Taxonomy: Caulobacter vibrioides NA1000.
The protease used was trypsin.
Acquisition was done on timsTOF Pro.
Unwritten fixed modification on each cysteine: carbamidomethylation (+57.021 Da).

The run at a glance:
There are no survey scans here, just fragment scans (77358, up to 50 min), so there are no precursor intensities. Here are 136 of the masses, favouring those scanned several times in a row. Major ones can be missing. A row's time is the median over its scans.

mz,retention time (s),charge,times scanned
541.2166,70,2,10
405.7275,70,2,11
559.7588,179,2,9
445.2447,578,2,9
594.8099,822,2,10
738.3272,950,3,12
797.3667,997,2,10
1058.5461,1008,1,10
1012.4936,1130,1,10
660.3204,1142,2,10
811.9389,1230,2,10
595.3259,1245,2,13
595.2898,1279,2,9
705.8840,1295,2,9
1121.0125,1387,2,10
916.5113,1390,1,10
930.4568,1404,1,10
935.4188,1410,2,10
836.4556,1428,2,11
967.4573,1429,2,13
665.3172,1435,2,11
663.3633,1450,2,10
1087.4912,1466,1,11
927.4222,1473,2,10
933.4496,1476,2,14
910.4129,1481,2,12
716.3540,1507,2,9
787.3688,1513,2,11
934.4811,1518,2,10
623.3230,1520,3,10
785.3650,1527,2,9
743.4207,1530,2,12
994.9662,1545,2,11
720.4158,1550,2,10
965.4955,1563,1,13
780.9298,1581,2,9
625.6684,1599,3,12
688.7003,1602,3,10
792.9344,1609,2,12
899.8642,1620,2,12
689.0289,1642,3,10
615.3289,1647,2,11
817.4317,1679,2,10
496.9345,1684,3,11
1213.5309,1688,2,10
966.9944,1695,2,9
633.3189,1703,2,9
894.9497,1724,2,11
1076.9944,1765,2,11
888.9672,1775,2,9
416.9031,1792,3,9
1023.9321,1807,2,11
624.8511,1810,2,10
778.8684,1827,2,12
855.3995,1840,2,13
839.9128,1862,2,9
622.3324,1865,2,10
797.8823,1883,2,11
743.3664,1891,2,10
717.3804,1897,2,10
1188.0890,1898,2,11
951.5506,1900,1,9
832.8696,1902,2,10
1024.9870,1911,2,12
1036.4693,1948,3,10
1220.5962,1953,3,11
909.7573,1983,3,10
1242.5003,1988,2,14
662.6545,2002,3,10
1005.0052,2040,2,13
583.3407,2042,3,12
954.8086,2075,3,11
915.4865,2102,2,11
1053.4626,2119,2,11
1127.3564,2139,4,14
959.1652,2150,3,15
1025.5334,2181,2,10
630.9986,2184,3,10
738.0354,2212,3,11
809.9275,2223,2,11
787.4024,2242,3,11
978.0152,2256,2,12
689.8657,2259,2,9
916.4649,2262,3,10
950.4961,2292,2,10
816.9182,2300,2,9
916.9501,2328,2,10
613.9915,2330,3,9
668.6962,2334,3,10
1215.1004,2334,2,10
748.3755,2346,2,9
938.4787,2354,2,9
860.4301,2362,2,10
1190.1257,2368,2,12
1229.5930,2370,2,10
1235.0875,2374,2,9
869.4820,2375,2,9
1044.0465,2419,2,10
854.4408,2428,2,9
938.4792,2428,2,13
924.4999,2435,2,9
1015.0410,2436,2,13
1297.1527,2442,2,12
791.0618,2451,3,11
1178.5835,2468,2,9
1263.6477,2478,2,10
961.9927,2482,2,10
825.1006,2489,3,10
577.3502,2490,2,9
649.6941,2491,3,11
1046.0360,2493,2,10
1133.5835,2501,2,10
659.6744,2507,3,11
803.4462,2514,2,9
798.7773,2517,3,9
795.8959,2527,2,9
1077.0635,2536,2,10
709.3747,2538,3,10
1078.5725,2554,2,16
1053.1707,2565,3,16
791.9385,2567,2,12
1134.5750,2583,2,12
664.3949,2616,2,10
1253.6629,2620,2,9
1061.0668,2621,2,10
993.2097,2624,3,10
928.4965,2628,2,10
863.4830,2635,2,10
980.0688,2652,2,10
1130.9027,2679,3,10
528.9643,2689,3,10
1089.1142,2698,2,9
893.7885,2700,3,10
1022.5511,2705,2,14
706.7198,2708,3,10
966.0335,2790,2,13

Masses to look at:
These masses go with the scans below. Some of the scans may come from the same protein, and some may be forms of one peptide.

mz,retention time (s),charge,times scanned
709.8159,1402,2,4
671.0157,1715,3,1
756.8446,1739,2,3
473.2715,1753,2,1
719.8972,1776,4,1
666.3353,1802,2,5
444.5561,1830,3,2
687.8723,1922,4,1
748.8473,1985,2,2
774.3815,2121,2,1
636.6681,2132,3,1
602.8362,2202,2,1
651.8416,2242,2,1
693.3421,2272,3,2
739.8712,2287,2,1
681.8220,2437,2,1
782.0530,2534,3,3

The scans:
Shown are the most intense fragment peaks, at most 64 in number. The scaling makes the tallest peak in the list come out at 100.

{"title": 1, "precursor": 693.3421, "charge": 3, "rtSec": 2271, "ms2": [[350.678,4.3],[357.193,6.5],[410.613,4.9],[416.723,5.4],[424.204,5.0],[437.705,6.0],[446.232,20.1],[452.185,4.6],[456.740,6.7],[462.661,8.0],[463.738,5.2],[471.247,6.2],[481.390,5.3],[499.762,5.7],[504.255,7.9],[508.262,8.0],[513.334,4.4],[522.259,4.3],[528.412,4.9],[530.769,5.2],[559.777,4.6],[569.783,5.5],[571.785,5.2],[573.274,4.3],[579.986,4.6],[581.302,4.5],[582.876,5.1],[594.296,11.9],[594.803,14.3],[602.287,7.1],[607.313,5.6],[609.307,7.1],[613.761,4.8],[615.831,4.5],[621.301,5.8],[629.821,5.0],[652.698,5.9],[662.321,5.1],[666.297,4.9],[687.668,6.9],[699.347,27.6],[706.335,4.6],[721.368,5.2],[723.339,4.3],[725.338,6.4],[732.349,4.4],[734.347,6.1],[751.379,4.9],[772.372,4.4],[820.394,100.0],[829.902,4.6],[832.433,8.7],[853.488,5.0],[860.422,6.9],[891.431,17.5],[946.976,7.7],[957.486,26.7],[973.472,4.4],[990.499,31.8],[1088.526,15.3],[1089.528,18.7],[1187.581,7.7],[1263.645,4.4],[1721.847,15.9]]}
Putative peptide: WGLPKDYPMVAPNYAEAR [0.99]
Protein: ROS/MUCR transcriptional regulator MucR2 (mucR2, A0A0H3C684)
Assignments:
357.193	b3
437.705	y8-NH3++
446.232	y4
594.296	b10++
609.307	y5
621.301	b11-NH3++
629.821	b11++
687.668	p-NH3+++
723.339	y6
820.394	y7
832.433	a7
860.422	b7
891.431	y8
957.486	b8
973.472	y9-NH3
990.499	y9
1088.526	b9
1089.528	b9 iso1
1187.581	b10
1721.847	y15

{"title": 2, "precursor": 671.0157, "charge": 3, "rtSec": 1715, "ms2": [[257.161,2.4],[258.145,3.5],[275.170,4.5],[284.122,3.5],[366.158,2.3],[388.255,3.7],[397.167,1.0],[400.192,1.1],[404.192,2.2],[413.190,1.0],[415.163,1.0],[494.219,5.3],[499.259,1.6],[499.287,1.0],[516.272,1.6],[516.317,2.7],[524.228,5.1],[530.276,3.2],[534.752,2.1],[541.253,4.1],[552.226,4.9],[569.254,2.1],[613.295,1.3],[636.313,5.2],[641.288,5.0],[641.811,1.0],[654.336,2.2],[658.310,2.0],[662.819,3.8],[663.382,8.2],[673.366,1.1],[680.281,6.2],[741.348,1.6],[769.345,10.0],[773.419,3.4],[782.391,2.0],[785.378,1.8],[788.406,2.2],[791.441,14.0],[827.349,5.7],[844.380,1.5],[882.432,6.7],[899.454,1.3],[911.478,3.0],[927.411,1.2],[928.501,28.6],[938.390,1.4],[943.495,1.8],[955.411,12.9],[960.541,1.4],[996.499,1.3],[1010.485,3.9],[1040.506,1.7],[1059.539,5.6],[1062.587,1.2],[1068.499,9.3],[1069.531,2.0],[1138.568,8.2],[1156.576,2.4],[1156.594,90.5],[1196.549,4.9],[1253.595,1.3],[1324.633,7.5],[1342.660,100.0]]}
Putative peptide: (-17.03)-QVHAALANVGAPDAEAAPTPK [0.60] or GEAPGGLWRLSGAGDLAQAGK [0.05]
Protein: ROS/MUCR transcriptional regulator MucR2 (mucR2, A0A0H3C684), if the peptide is right
Assignments under the best match:
499.259	b11-H2O++
741.348	b16-NH3++
785.378	b17++
788.406	b8
882.432	y9-NH3
899.454	y9
996.499	y10
Likely co-fragmented peptide: ADPMHQFQIQK (2+), giving y2 275.170, b3 284.122, y3 388.255, b4 415.163, y4 516.317, b5 552.226, y5 663.382, b6 680.281, y6 791.441, b7 827.349, y7 928.501, b8 955.411, y8 1059.539, b9 1068.499, y9 1156.594, b10 1196.549

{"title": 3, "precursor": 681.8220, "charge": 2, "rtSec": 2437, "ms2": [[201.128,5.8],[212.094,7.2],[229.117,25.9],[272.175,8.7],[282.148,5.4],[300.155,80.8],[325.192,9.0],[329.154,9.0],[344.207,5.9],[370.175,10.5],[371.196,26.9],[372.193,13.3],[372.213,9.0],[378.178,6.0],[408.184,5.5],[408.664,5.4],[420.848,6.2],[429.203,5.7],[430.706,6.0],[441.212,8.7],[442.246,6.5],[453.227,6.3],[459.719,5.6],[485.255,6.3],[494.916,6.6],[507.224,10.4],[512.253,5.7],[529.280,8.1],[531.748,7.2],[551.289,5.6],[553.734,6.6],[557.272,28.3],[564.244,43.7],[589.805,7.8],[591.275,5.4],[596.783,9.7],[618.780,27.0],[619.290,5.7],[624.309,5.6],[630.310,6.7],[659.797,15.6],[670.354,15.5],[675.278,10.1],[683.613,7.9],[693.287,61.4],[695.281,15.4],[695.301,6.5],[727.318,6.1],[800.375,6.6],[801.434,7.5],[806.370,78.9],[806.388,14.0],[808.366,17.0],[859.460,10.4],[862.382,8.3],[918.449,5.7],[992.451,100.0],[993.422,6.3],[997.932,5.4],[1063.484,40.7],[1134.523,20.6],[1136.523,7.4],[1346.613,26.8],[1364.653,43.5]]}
Putative peptide: DLAAWIEGECAK [0.99]
Protein: Succinyl-diaminopimelate desuccinylase (dapE, B8GYE7)
Assignments:
229.117	b2
282.148	b3-H2O
300.155	b3
371.196	b4
378.178	y3
442.246	int. LAAW
507.224	y4
529.280	a5
557.272	b5
564.244	y5
624.309	y11++
670.354	b6
675.278	y6-H2O
693.287	y6
806.370	y7
992.451	y8
1063.484	y9
1134.523	y10

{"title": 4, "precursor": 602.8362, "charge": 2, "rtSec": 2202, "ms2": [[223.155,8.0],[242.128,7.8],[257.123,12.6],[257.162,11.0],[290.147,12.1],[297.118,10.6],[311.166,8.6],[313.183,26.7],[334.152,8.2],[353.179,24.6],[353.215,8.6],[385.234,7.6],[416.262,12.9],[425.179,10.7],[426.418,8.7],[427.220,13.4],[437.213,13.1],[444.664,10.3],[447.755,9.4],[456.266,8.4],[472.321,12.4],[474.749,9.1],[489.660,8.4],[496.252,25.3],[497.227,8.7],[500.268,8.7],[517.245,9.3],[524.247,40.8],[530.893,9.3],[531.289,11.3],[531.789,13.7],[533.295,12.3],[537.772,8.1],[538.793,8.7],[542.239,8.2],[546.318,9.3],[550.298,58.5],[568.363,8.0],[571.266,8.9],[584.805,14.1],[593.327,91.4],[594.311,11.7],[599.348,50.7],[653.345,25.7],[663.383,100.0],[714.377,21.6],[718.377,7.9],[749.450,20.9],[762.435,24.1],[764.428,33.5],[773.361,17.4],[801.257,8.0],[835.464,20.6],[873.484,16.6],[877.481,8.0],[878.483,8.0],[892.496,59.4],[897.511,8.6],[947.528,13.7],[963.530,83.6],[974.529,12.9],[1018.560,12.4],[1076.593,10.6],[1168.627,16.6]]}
Putative peptide: QLAGAYEALIR [0.99]
Protein: Succinyl-diaminopimelate desuccinylase (dapE, B8GYE7)
Assignments:
313.183	b3
353.179	b4-NH3
472.321	y4
764.428	y6
835.464	y7
892.496	y8
963.530	y9
1076.593	y10

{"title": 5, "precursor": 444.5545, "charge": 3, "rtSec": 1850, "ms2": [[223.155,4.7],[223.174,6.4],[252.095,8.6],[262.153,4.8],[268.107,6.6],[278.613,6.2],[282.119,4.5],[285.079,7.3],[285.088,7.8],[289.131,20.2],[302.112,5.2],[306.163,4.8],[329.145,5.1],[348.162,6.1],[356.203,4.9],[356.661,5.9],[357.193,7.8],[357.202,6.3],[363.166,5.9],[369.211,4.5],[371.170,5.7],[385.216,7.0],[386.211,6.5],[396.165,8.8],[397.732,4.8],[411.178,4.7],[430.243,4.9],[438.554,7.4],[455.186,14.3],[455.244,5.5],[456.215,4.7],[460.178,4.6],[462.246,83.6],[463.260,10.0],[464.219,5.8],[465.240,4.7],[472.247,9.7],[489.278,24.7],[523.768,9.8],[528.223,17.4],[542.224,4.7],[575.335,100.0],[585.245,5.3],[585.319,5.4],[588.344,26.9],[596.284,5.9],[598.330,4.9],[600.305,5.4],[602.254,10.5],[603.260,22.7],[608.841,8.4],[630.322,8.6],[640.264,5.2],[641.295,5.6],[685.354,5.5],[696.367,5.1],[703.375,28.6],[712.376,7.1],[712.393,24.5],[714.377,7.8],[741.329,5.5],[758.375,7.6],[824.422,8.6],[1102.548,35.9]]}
Putative peptide: QTGGEFHIGVMR [0.99]
Protein: Tol-Pal system protein TolB (tolB, Q9A3H4)
Assignments:
289.131	y2-NH3
306.163	y2
438.554	p-H2O+++
455.186	b5-H2O
455.244	int. FHIG
462.246	y4
464.219	b9++
575.335	y5
602.254	b6-H2O
712.393	y6
1102.548	y10

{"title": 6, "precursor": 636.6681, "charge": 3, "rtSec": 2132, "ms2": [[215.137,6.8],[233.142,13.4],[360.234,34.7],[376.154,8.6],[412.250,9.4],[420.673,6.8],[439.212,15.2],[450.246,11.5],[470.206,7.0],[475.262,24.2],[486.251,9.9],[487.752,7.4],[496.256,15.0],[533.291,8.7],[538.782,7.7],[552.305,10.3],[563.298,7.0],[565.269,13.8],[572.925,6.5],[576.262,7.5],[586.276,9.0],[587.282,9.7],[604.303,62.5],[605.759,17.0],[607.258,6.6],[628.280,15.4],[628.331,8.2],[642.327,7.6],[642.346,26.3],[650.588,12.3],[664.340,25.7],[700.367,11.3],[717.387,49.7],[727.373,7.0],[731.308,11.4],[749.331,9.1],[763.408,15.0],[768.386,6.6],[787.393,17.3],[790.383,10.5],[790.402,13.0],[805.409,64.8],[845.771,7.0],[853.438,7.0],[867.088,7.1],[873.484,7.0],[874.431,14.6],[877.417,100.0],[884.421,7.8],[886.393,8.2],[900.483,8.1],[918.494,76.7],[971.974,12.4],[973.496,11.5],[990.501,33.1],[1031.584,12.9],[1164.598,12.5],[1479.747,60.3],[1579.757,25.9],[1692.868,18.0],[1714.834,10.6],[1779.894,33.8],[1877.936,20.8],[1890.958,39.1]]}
Putative peptide: KSITPDYLICLEDGRK [0.99]
Protein: ROS/MUCR transcriptional regulator MucR2 (mucR2, A0A0H3C684)
Assignments:
215.137	int. IT
360.234	y3
412.250	b4-H2O
439.212	y7++
475.262	y4
552.305	y9++
587.282	y5-NH3
604.303	y5
642.346	b6
700.367	y6-NH3
717.387	y6
787.393	b7-H2O
790.402	y13++
805.409	b7
877.417	y7
900.483	b8-H2O
918.494	b8
990.501	y8
1031.584	b9
1579.757	y13
1692.868	y14
1779.894	y15

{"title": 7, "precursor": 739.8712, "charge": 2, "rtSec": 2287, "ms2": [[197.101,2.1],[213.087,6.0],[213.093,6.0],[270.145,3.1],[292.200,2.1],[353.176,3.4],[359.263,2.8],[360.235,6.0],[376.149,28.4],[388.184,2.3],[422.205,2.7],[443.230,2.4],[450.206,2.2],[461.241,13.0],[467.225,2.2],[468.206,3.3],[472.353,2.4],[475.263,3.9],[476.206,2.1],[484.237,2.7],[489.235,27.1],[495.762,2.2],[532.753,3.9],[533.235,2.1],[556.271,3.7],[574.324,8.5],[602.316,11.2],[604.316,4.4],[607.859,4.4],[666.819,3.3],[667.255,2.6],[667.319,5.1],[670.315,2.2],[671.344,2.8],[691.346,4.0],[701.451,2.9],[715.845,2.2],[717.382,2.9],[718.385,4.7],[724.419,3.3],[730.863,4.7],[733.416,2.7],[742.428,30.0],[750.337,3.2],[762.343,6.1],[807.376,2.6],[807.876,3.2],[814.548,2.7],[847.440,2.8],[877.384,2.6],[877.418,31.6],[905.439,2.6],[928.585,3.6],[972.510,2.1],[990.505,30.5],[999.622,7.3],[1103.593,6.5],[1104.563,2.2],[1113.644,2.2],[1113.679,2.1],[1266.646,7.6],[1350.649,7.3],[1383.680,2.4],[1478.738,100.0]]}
Against scan 6, the neutral mass is about 429.25 Da lighter. The peaks in common include that scan's y3, y4, y5, y6, y7 and y8. Moved by the same mass: scan 6's b6 to 213.087 (b2 here), b7 to 376.149 (b3 here), b8 to 489.235 (b4 here), b9 to 602.316 (b5 here).
Putative peptide: PDYLICLEDGRK [0.99]
Protein: ROS/MUCR transcriptional regulator MucR2 (mucR2, A0A0H3C684)
Assignments:
213.087	b2
360.235	y3
376.149	b3
461.241	a4
475.263	y4
489.235	b4
495.762	y8++
574.324	a5
602.316	b5
604.316	y5
666.819	b11++
667.319	b11++ iso1
691.346	y11++
717.382	y6
730.863	p-H2O++
762.343	b6
877.418	y7
972.510	y8-H2O
990.505	y8
1103.593	y9
1266.646	y10
1478.738	p

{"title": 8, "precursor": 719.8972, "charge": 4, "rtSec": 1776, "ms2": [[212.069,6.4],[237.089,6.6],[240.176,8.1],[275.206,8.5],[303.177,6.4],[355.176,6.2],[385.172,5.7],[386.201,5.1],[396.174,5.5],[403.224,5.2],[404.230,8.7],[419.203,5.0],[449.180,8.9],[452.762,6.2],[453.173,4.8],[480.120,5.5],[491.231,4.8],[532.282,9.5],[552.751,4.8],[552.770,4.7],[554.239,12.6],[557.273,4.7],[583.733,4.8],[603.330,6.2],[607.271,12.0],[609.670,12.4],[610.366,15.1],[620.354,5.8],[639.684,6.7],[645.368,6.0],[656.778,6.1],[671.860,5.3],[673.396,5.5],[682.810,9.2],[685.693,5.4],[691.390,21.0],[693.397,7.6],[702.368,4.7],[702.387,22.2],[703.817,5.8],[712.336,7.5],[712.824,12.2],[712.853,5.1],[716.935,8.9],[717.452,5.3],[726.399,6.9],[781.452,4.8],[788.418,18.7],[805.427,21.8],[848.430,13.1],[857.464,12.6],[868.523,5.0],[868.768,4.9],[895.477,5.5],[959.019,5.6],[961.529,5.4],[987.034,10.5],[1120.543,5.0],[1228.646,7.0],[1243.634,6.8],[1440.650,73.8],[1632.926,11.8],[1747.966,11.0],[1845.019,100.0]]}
Putative peptide: QVHAALANVGAPDAEAAPTPKEPAVPVKK [0.90]
Protein: ROS/MUCR transcriptional regulator MucR2 (mucR2, A0A0H3C684)
Assignments:
275.206	y2
403.224	b8++
419.203	b4-NH3
452.762	b9++
603.330	b6-NH3
620.354	b6
691.390	b7
716.935	y14++
781.452	y15++
788.418	b8-NH3
805.427	b8
961.529	b10
987.034	y20++
1243.634	b26-NH3++
1632.926	y16
1747.966	y17
1845.019	y18

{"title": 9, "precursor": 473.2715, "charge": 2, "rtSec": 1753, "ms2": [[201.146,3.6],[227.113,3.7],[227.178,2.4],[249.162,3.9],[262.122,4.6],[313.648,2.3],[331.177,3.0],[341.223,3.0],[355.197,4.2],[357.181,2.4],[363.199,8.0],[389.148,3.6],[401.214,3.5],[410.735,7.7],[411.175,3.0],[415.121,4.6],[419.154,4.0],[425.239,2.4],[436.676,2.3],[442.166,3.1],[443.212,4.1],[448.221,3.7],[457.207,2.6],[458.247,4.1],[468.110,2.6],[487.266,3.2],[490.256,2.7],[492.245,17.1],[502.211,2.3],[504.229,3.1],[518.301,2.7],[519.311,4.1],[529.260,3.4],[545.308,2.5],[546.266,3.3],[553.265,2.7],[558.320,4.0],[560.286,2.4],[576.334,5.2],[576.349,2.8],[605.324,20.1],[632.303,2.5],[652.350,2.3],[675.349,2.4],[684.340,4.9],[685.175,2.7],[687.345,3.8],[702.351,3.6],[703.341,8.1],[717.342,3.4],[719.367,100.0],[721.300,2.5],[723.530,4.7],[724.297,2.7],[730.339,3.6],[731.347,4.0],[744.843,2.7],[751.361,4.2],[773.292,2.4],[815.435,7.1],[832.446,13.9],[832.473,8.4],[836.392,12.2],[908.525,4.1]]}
Putative peptide: LLNLETSR [0.99]
Protein: Tol-Pal system protein TolB (tolB, Q9A3H4)
Assignments:
227.178	b2
341.223	b3
363.199	y3
492.245	y4
605.324	y5
702.351	y6-NH3
719.367	y6
815.435	y7-NH3
832.446	y7

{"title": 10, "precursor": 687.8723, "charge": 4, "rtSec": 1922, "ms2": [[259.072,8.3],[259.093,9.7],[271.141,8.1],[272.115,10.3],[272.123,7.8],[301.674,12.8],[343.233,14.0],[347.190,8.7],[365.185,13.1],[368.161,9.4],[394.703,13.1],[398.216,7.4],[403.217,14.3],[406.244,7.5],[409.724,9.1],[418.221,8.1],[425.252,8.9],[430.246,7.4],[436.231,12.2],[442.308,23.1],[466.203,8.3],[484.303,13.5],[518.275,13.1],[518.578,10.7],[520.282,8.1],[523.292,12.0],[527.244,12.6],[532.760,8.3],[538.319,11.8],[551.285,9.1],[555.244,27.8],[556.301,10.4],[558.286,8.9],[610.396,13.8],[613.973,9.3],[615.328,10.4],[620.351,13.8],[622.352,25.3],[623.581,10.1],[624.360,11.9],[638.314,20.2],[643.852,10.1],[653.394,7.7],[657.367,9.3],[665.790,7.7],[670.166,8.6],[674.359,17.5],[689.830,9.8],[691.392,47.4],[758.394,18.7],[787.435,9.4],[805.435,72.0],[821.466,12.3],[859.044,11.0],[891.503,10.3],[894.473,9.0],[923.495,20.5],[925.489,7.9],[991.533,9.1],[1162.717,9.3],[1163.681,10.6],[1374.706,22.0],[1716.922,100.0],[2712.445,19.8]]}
Compared with scan 8, the neutral mass is about 128.10 Da lighter. Recurring here: scan 8's b6, b7, b8 and b8++. Moved by the same mass: that scan's y18 to 1716.922 (y17 here).
Putative peptide: QVHAALANVGAPDAEAAPTPKEPAVPVK [0.90]
Protein: ROS/MUCR transcriptional regulator MucR2 (mucR2, A0A0H3C684)
Assignments:
271.141	int. NVG
272.123	int. AEA
301.674	b6-H2O++
343.233	y3
394.703	b8-NH3++
403.217	b8++
418.221	b4-H2O
436.231	b4
442.308	y4
523.292	int. PKEPA
555.244	int. PDAEAA
556.301	b12-H2O++
610.396	y6
620.351	b6
674.359	b7-NH3
691.392	b7
758.394	b16++
787.435	b8-H2O
805.435	b8
894.473	y18++
1716.922	y17

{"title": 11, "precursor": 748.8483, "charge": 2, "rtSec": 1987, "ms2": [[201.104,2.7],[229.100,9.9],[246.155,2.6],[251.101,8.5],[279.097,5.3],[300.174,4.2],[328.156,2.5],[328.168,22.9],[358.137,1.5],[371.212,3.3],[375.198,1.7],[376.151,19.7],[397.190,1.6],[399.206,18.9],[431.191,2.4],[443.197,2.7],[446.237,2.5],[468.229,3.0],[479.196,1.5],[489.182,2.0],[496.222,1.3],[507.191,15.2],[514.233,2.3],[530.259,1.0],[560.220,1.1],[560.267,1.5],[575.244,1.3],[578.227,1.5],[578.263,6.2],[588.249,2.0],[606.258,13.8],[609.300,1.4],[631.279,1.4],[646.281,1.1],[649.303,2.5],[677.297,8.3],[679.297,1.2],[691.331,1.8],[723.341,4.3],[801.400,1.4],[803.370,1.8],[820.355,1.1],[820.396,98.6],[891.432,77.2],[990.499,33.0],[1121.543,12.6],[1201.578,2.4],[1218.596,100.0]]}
Relative to scan 1, the neutral mass is about 581.32 Da lighter. Recurring here: that scan's y4, y5, y6, y7, y8 and y9. Shifted by that mass: scan 1's b7 to 279.097 (b2 here), b9 to 507.191 (b4 here), b10 to 606.258 (b5 here).
Putative peptide: DYPMVAPNYAEAR [0.99]
Protein: ROS/MUCR transcriptional regulator MucR2 (mucR2, A0A0H3C684)
Assignments:
201.104	int. PM-CO
229.100	int. PM
246.155	y2
251.101	a2
279.097	b2
328.168	int. PMV
358.137	b3-H2O
375.198	y3
376.151	b3
399.206	int. PMVA
446.237	y4
479.196	a4
489.182	b4-H2O
507.191	b4
575.244	int. PNYAE
578.263	a5
588.249	b5-H2O
606.258	b5
609.300	y5
646.281	int. PNYAEA
649.303	a6
677.297	b6
691.331	y12++
723.341	y6
803.370	y7-NH3
820.396	y7
891.432	y8
990.499	y9
1121.543	y10
1201.578	y11-NH3
1218.596	y11

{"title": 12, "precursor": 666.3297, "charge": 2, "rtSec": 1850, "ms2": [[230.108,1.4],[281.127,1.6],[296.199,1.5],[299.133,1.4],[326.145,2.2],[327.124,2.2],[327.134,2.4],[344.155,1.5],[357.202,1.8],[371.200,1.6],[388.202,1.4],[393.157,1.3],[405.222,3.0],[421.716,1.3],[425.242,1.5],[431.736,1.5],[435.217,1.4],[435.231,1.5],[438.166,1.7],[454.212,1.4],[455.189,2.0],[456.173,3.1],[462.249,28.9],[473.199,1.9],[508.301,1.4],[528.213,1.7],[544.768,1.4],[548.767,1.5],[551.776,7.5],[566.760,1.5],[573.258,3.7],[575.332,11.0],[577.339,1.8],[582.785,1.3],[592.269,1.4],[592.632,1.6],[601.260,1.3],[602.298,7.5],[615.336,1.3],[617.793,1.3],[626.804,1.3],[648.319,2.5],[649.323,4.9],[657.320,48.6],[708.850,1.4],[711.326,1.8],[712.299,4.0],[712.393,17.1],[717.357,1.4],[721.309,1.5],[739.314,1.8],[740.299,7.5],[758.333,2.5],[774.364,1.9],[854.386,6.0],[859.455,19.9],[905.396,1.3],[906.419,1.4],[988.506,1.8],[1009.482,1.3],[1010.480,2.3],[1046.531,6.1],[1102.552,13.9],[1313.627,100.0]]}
Same neutral mass as scan 5, in a different charge state and at about the same time. The peaks in common include that scan's y4, y5, y6 and y10.
Putative peptide: QTGGEFHIGVMR [0.99]
Protein: Tol-Pal system protein TolB (tolB, Q9A3H4)
Assignments:
326.145	b4-H2O
327.134	b4-NH3
344.155	b4
388.202	y3-NH3
405.222	y3
421.716	y7-NH3++
455.189	b5-H2O
456.173	b5-NH3
462.249	y4
473.199	b5
551.776	y10++
575.332	y5
602.298	y11++
657.320	p-H2O++
712.393	y6
739.314	b7-H2O
740.299	b7-NH3
859.455	y7
988.506	y8
1009.482	b10-NH3
1102.552	y10

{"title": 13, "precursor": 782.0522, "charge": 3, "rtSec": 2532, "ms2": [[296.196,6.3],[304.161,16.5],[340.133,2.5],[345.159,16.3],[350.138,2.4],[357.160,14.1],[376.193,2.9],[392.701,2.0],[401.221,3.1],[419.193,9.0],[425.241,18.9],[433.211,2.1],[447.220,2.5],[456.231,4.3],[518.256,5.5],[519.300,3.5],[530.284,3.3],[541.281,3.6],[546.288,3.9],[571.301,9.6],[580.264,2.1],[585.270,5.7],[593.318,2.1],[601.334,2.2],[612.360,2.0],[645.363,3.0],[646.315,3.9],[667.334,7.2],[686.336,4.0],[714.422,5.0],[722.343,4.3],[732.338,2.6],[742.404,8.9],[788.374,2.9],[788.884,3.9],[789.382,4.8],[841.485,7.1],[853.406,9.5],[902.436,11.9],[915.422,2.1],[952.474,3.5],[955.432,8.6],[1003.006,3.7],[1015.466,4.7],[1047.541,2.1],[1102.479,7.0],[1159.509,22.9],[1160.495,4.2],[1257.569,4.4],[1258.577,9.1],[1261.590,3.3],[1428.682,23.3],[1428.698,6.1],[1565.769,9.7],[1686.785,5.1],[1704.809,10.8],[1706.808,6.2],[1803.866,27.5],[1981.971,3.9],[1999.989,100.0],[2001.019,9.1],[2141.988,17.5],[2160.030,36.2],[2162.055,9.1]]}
Putative peptide: ALCPVVEFGLVGSTMHQVDER [0.99]
Protein: Succinyl-diaminopimelate desuccinylase (dapE, B8GYE7)
Assignments:
296.196	int. PVV
304.161	y2
345.159	b3
357.160	int. CPV
419.193	y3
425.241	int. PVVE
433.211	int. VEFG
447.220	int. EFGL
456.231	int. CPVV
518.256	y4
541.281	b5
580.264	y10++
646.315	y5
667.334	y18+++
686.336	y12++
788.374	y14++
902.436	y16++
1015.466	y8
1102.479	y9
1159.509	y10
1258.577	y11
1428.682	y13
1686.785	y15-H2O
1704.809	y15
1803.866	y16
1981.971	y18-H2O
1999.989	y18
2141.988	y19-H2O
2160.030	y19

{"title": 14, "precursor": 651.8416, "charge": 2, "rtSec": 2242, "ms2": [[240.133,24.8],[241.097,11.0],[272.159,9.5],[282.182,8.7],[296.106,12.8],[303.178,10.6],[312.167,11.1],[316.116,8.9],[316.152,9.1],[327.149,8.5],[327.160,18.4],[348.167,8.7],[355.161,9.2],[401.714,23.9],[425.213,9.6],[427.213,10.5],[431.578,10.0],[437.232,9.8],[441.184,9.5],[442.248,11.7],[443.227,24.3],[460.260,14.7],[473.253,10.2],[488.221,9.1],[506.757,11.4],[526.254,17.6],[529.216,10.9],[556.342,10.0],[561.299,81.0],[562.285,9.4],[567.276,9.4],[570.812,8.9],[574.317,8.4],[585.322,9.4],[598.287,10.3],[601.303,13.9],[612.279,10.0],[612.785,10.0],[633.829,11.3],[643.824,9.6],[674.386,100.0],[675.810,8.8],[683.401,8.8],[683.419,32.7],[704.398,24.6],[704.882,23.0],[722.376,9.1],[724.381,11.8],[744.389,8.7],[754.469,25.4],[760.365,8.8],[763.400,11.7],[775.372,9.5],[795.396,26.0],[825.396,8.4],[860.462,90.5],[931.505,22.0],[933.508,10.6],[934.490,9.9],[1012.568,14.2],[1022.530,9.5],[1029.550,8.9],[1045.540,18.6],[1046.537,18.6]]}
Putative peptide: GSINAWITVEGR [0.99]
Protein: Succinyl-diaminopimelate desuccinylase (dapE, B8GYE7)
Assignments:
240.133	b3-H2O
355.161	b4-NH3
425.213	b5-H2O
442.248	y4-H2O
443.227	b5
460.260	y4
561.299	y5
570.812	y10-H2O++
612.279	b6-NH3
674.386	y6
724.381	b7-H2O
860.462	y7
931.505	y8
1045.540	y9
1046.537	y9 iso1

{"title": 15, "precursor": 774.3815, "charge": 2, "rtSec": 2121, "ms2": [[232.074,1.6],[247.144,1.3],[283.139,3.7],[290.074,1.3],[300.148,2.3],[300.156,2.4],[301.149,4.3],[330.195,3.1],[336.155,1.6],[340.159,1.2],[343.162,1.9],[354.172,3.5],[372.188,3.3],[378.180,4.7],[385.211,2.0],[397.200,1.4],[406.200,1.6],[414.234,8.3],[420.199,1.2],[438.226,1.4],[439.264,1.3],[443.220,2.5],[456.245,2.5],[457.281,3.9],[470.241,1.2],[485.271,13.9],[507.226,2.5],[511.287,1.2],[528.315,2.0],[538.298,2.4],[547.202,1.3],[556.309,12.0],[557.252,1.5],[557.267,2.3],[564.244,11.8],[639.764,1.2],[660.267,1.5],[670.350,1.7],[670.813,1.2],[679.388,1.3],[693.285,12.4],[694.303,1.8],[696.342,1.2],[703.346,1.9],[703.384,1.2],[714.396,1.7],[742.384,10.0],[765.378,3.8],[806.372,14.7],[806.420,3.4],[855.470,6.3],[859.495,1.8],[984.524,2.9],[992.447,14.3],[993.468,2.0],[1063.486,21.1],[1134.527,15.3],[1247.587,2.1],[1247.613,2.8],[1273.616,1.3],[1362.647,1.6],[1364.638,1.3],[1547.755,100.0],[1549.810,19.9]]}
Compared with scan 3, this peptide measures about 185.12 Da heavier. Shared peaks include scan 3's y3, y4, y5, y6, y7, y8, y9 and y10. Moved by the same mass: that scan's b2 to 414.234 (b4 here), b3 to 485.271 (b5 here), b4 to 556.309 (b6 here), b5 to 742.384 (b7 here), b6 to 855.470 (b8 here).
Putative peptide: GKDLAAWIEGECAK [0.99]
Protein: Succinyl-diaminopimelate desuccinylase (dapE, B8GYE7)
Assignments:
232.074	int. CA
283.139	b3-H2O
300.156	int. DLA
301.149	b3
378.180	y3
414.234	b4
485.271	b5
507.226	y4
528.315	a6
538.298	b6-H2O
556.309	b6
564.244	y5
693.285	y6
714.396	a7
742.384	b7
765.378	p-H2O++
806.372	y7
855.470	b8
984.524	b9
992.447	y8
1063.486	y9
1134.527	y10
1247.613	y11
1362.647	y12
1547.755	p

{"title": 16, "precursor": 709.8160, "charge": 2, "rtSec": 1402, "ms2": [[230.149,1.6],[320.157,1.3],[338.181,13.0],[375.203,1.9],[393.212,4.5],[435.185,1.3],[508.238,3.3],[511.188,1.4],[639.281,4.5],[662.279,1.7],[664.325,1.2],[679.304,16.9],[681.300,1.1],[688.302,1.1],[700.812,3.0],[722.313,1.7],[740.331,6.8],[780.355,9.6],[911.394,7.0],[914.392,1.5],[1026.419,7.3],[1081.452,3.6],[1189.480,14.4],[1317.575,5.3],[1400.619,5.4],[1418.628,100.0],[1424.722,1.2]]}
Putative peptide: TKYDMTPEDYR [0.99]
Protein: ROS/MUCR transcriptional regulator MucR2 (mucR2, A0A0H3C684)
Assignments:
230.149	b2
338.181	y2
375.203	b3-H2O
393.212	b3
508.238	b4
511.188	int. YDMT
639.281	b5
662.279	y5-NH3
679.304	y5
700.812	p-H2O++
722.313	b6-H2O
740.331	b6
780.355	y6
911.394	y7
1026.419	y8
1081.452	b9
1189.480	y9
1317.575	y10
1418.628	p

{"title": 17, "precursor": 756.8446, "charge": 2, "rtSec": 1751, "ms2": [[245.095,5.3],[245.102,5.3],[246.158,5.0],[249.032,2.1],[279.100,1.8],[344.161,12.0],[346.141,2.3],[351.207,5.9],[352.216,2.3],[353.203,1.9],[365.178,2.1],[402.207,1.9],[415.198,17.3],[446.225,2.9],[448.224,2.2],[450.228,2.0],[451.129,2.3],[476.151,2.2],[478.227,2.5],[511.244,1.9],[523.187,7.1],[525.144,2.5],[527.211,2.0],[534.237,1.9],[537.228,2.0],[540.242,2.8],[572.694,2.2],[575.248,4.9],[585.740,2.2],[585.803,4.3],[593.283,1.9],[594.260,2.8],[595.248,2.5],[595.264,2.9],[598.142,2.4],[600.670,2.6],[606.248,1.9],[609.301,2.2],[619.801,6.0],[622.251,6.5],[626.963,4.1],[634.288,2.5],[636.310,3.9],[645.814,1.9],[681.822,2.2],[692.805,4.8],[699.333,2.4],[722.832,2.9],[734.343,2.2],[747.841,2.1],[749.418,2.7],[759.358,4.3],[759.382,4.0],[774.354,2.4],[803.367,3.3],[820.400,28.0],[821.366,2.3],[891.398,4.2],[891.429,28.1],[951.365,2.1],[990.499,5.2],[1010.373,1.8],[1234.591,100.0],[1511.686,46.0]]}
Against scan 11, this peptide measures about 15.99 Da heavier. The peaks in common include that scan's b2, y2, y5, y7, y8 and y9. Shifted by that mass, divided by the ion's charge: that scan's b4 to 523.187, b5 to 622.251, y11 to 1234.591, y12++ to 699.333.
Putative peptide: DYPM(+15.99)VAPNYAEAR [0.99]
Protein: ROS/MUCR transcriptional regulator MucR2 (mucR2, A0A0H3C684)
Assignments:
245.095	int. PM(+15.99)
246.158	y2
279.100	b2
446.225	y8++
523.187	b4
575.248	int. PNYAE
594.260	a5
609.301	y5
622.251	b5
699.333	y12++
747.841	p-H2O++
803.367	y7-NH3
820.400	y7
891.429	y8
990.499	y9
1234.591	y11

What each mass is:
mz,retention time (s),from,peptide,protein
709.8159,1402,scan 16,TKYDMTPEDYR,mucR2
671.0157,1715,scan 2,(-17.03)-QVHAALANVGAPDAEAAPTPK (uncertain),"mucR2, if the peptide is right"
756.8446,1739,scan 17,DYPM(+15.99)VAPNYAEAR,mucR2
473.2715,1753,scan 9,LLNLETSR,tolB
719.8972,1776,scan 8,QVHAALANVGAPDAEAAPTPKEPAVPVKK,mucR2
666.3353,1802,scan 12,QTGGEFHIGVMR,tolB
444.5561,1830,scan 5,QTGGEFHIGVMR,tolB
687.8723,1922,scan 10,QVHAALANVGAPDAEAAPTPKEPAVPVK,mucR2
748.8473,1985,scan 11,DYPMVAPNYAEAR,mucR2
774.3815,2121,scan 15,GKDLAAWIEGECAK,dapE
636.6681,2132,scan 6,KSITPDYLICLEDGRK,mucR2
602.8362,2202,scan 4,QLAGAYEALIR,dapE
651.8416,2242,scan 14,GSINAWITVEGR,dapE
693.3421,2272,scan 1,WGLPKDYPMVAPNYAEAR,mucR2
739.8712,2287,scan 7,PDYLICLEDGRK,mucR2
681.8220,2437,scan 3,DLAAWIEGECAK,dapE
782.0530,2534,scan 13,ALCPVVEFGLVGSTMHQVDER,dapE

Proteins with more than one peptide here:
- Scans 1, 6, 7, 8, 10, 11, 16 and 17: 7 peptides of ROS/MUCR transcriptional regulator MucR2 (mucR2, A0A0H3C684). These scans cover residues 35-78, 88-98 and 101-118 of its 139 residues. Scan 2 may belong here too.
- Scans 3, 4, 13, 14 and 15: 5 peptides of Succinyl-diaminopimelate desuccinylase (dapE, B8GYE7). These scans cover residues 184-195, 269-282, 341-361 and 369-379 of its 386 residues.
- Scans 5, 9 and 12: 2 peptides of Tol-Pal system protein TolB (tolB, Q9A3H4). These scans cover residues 229-236 and 352-363 of its 432 residues.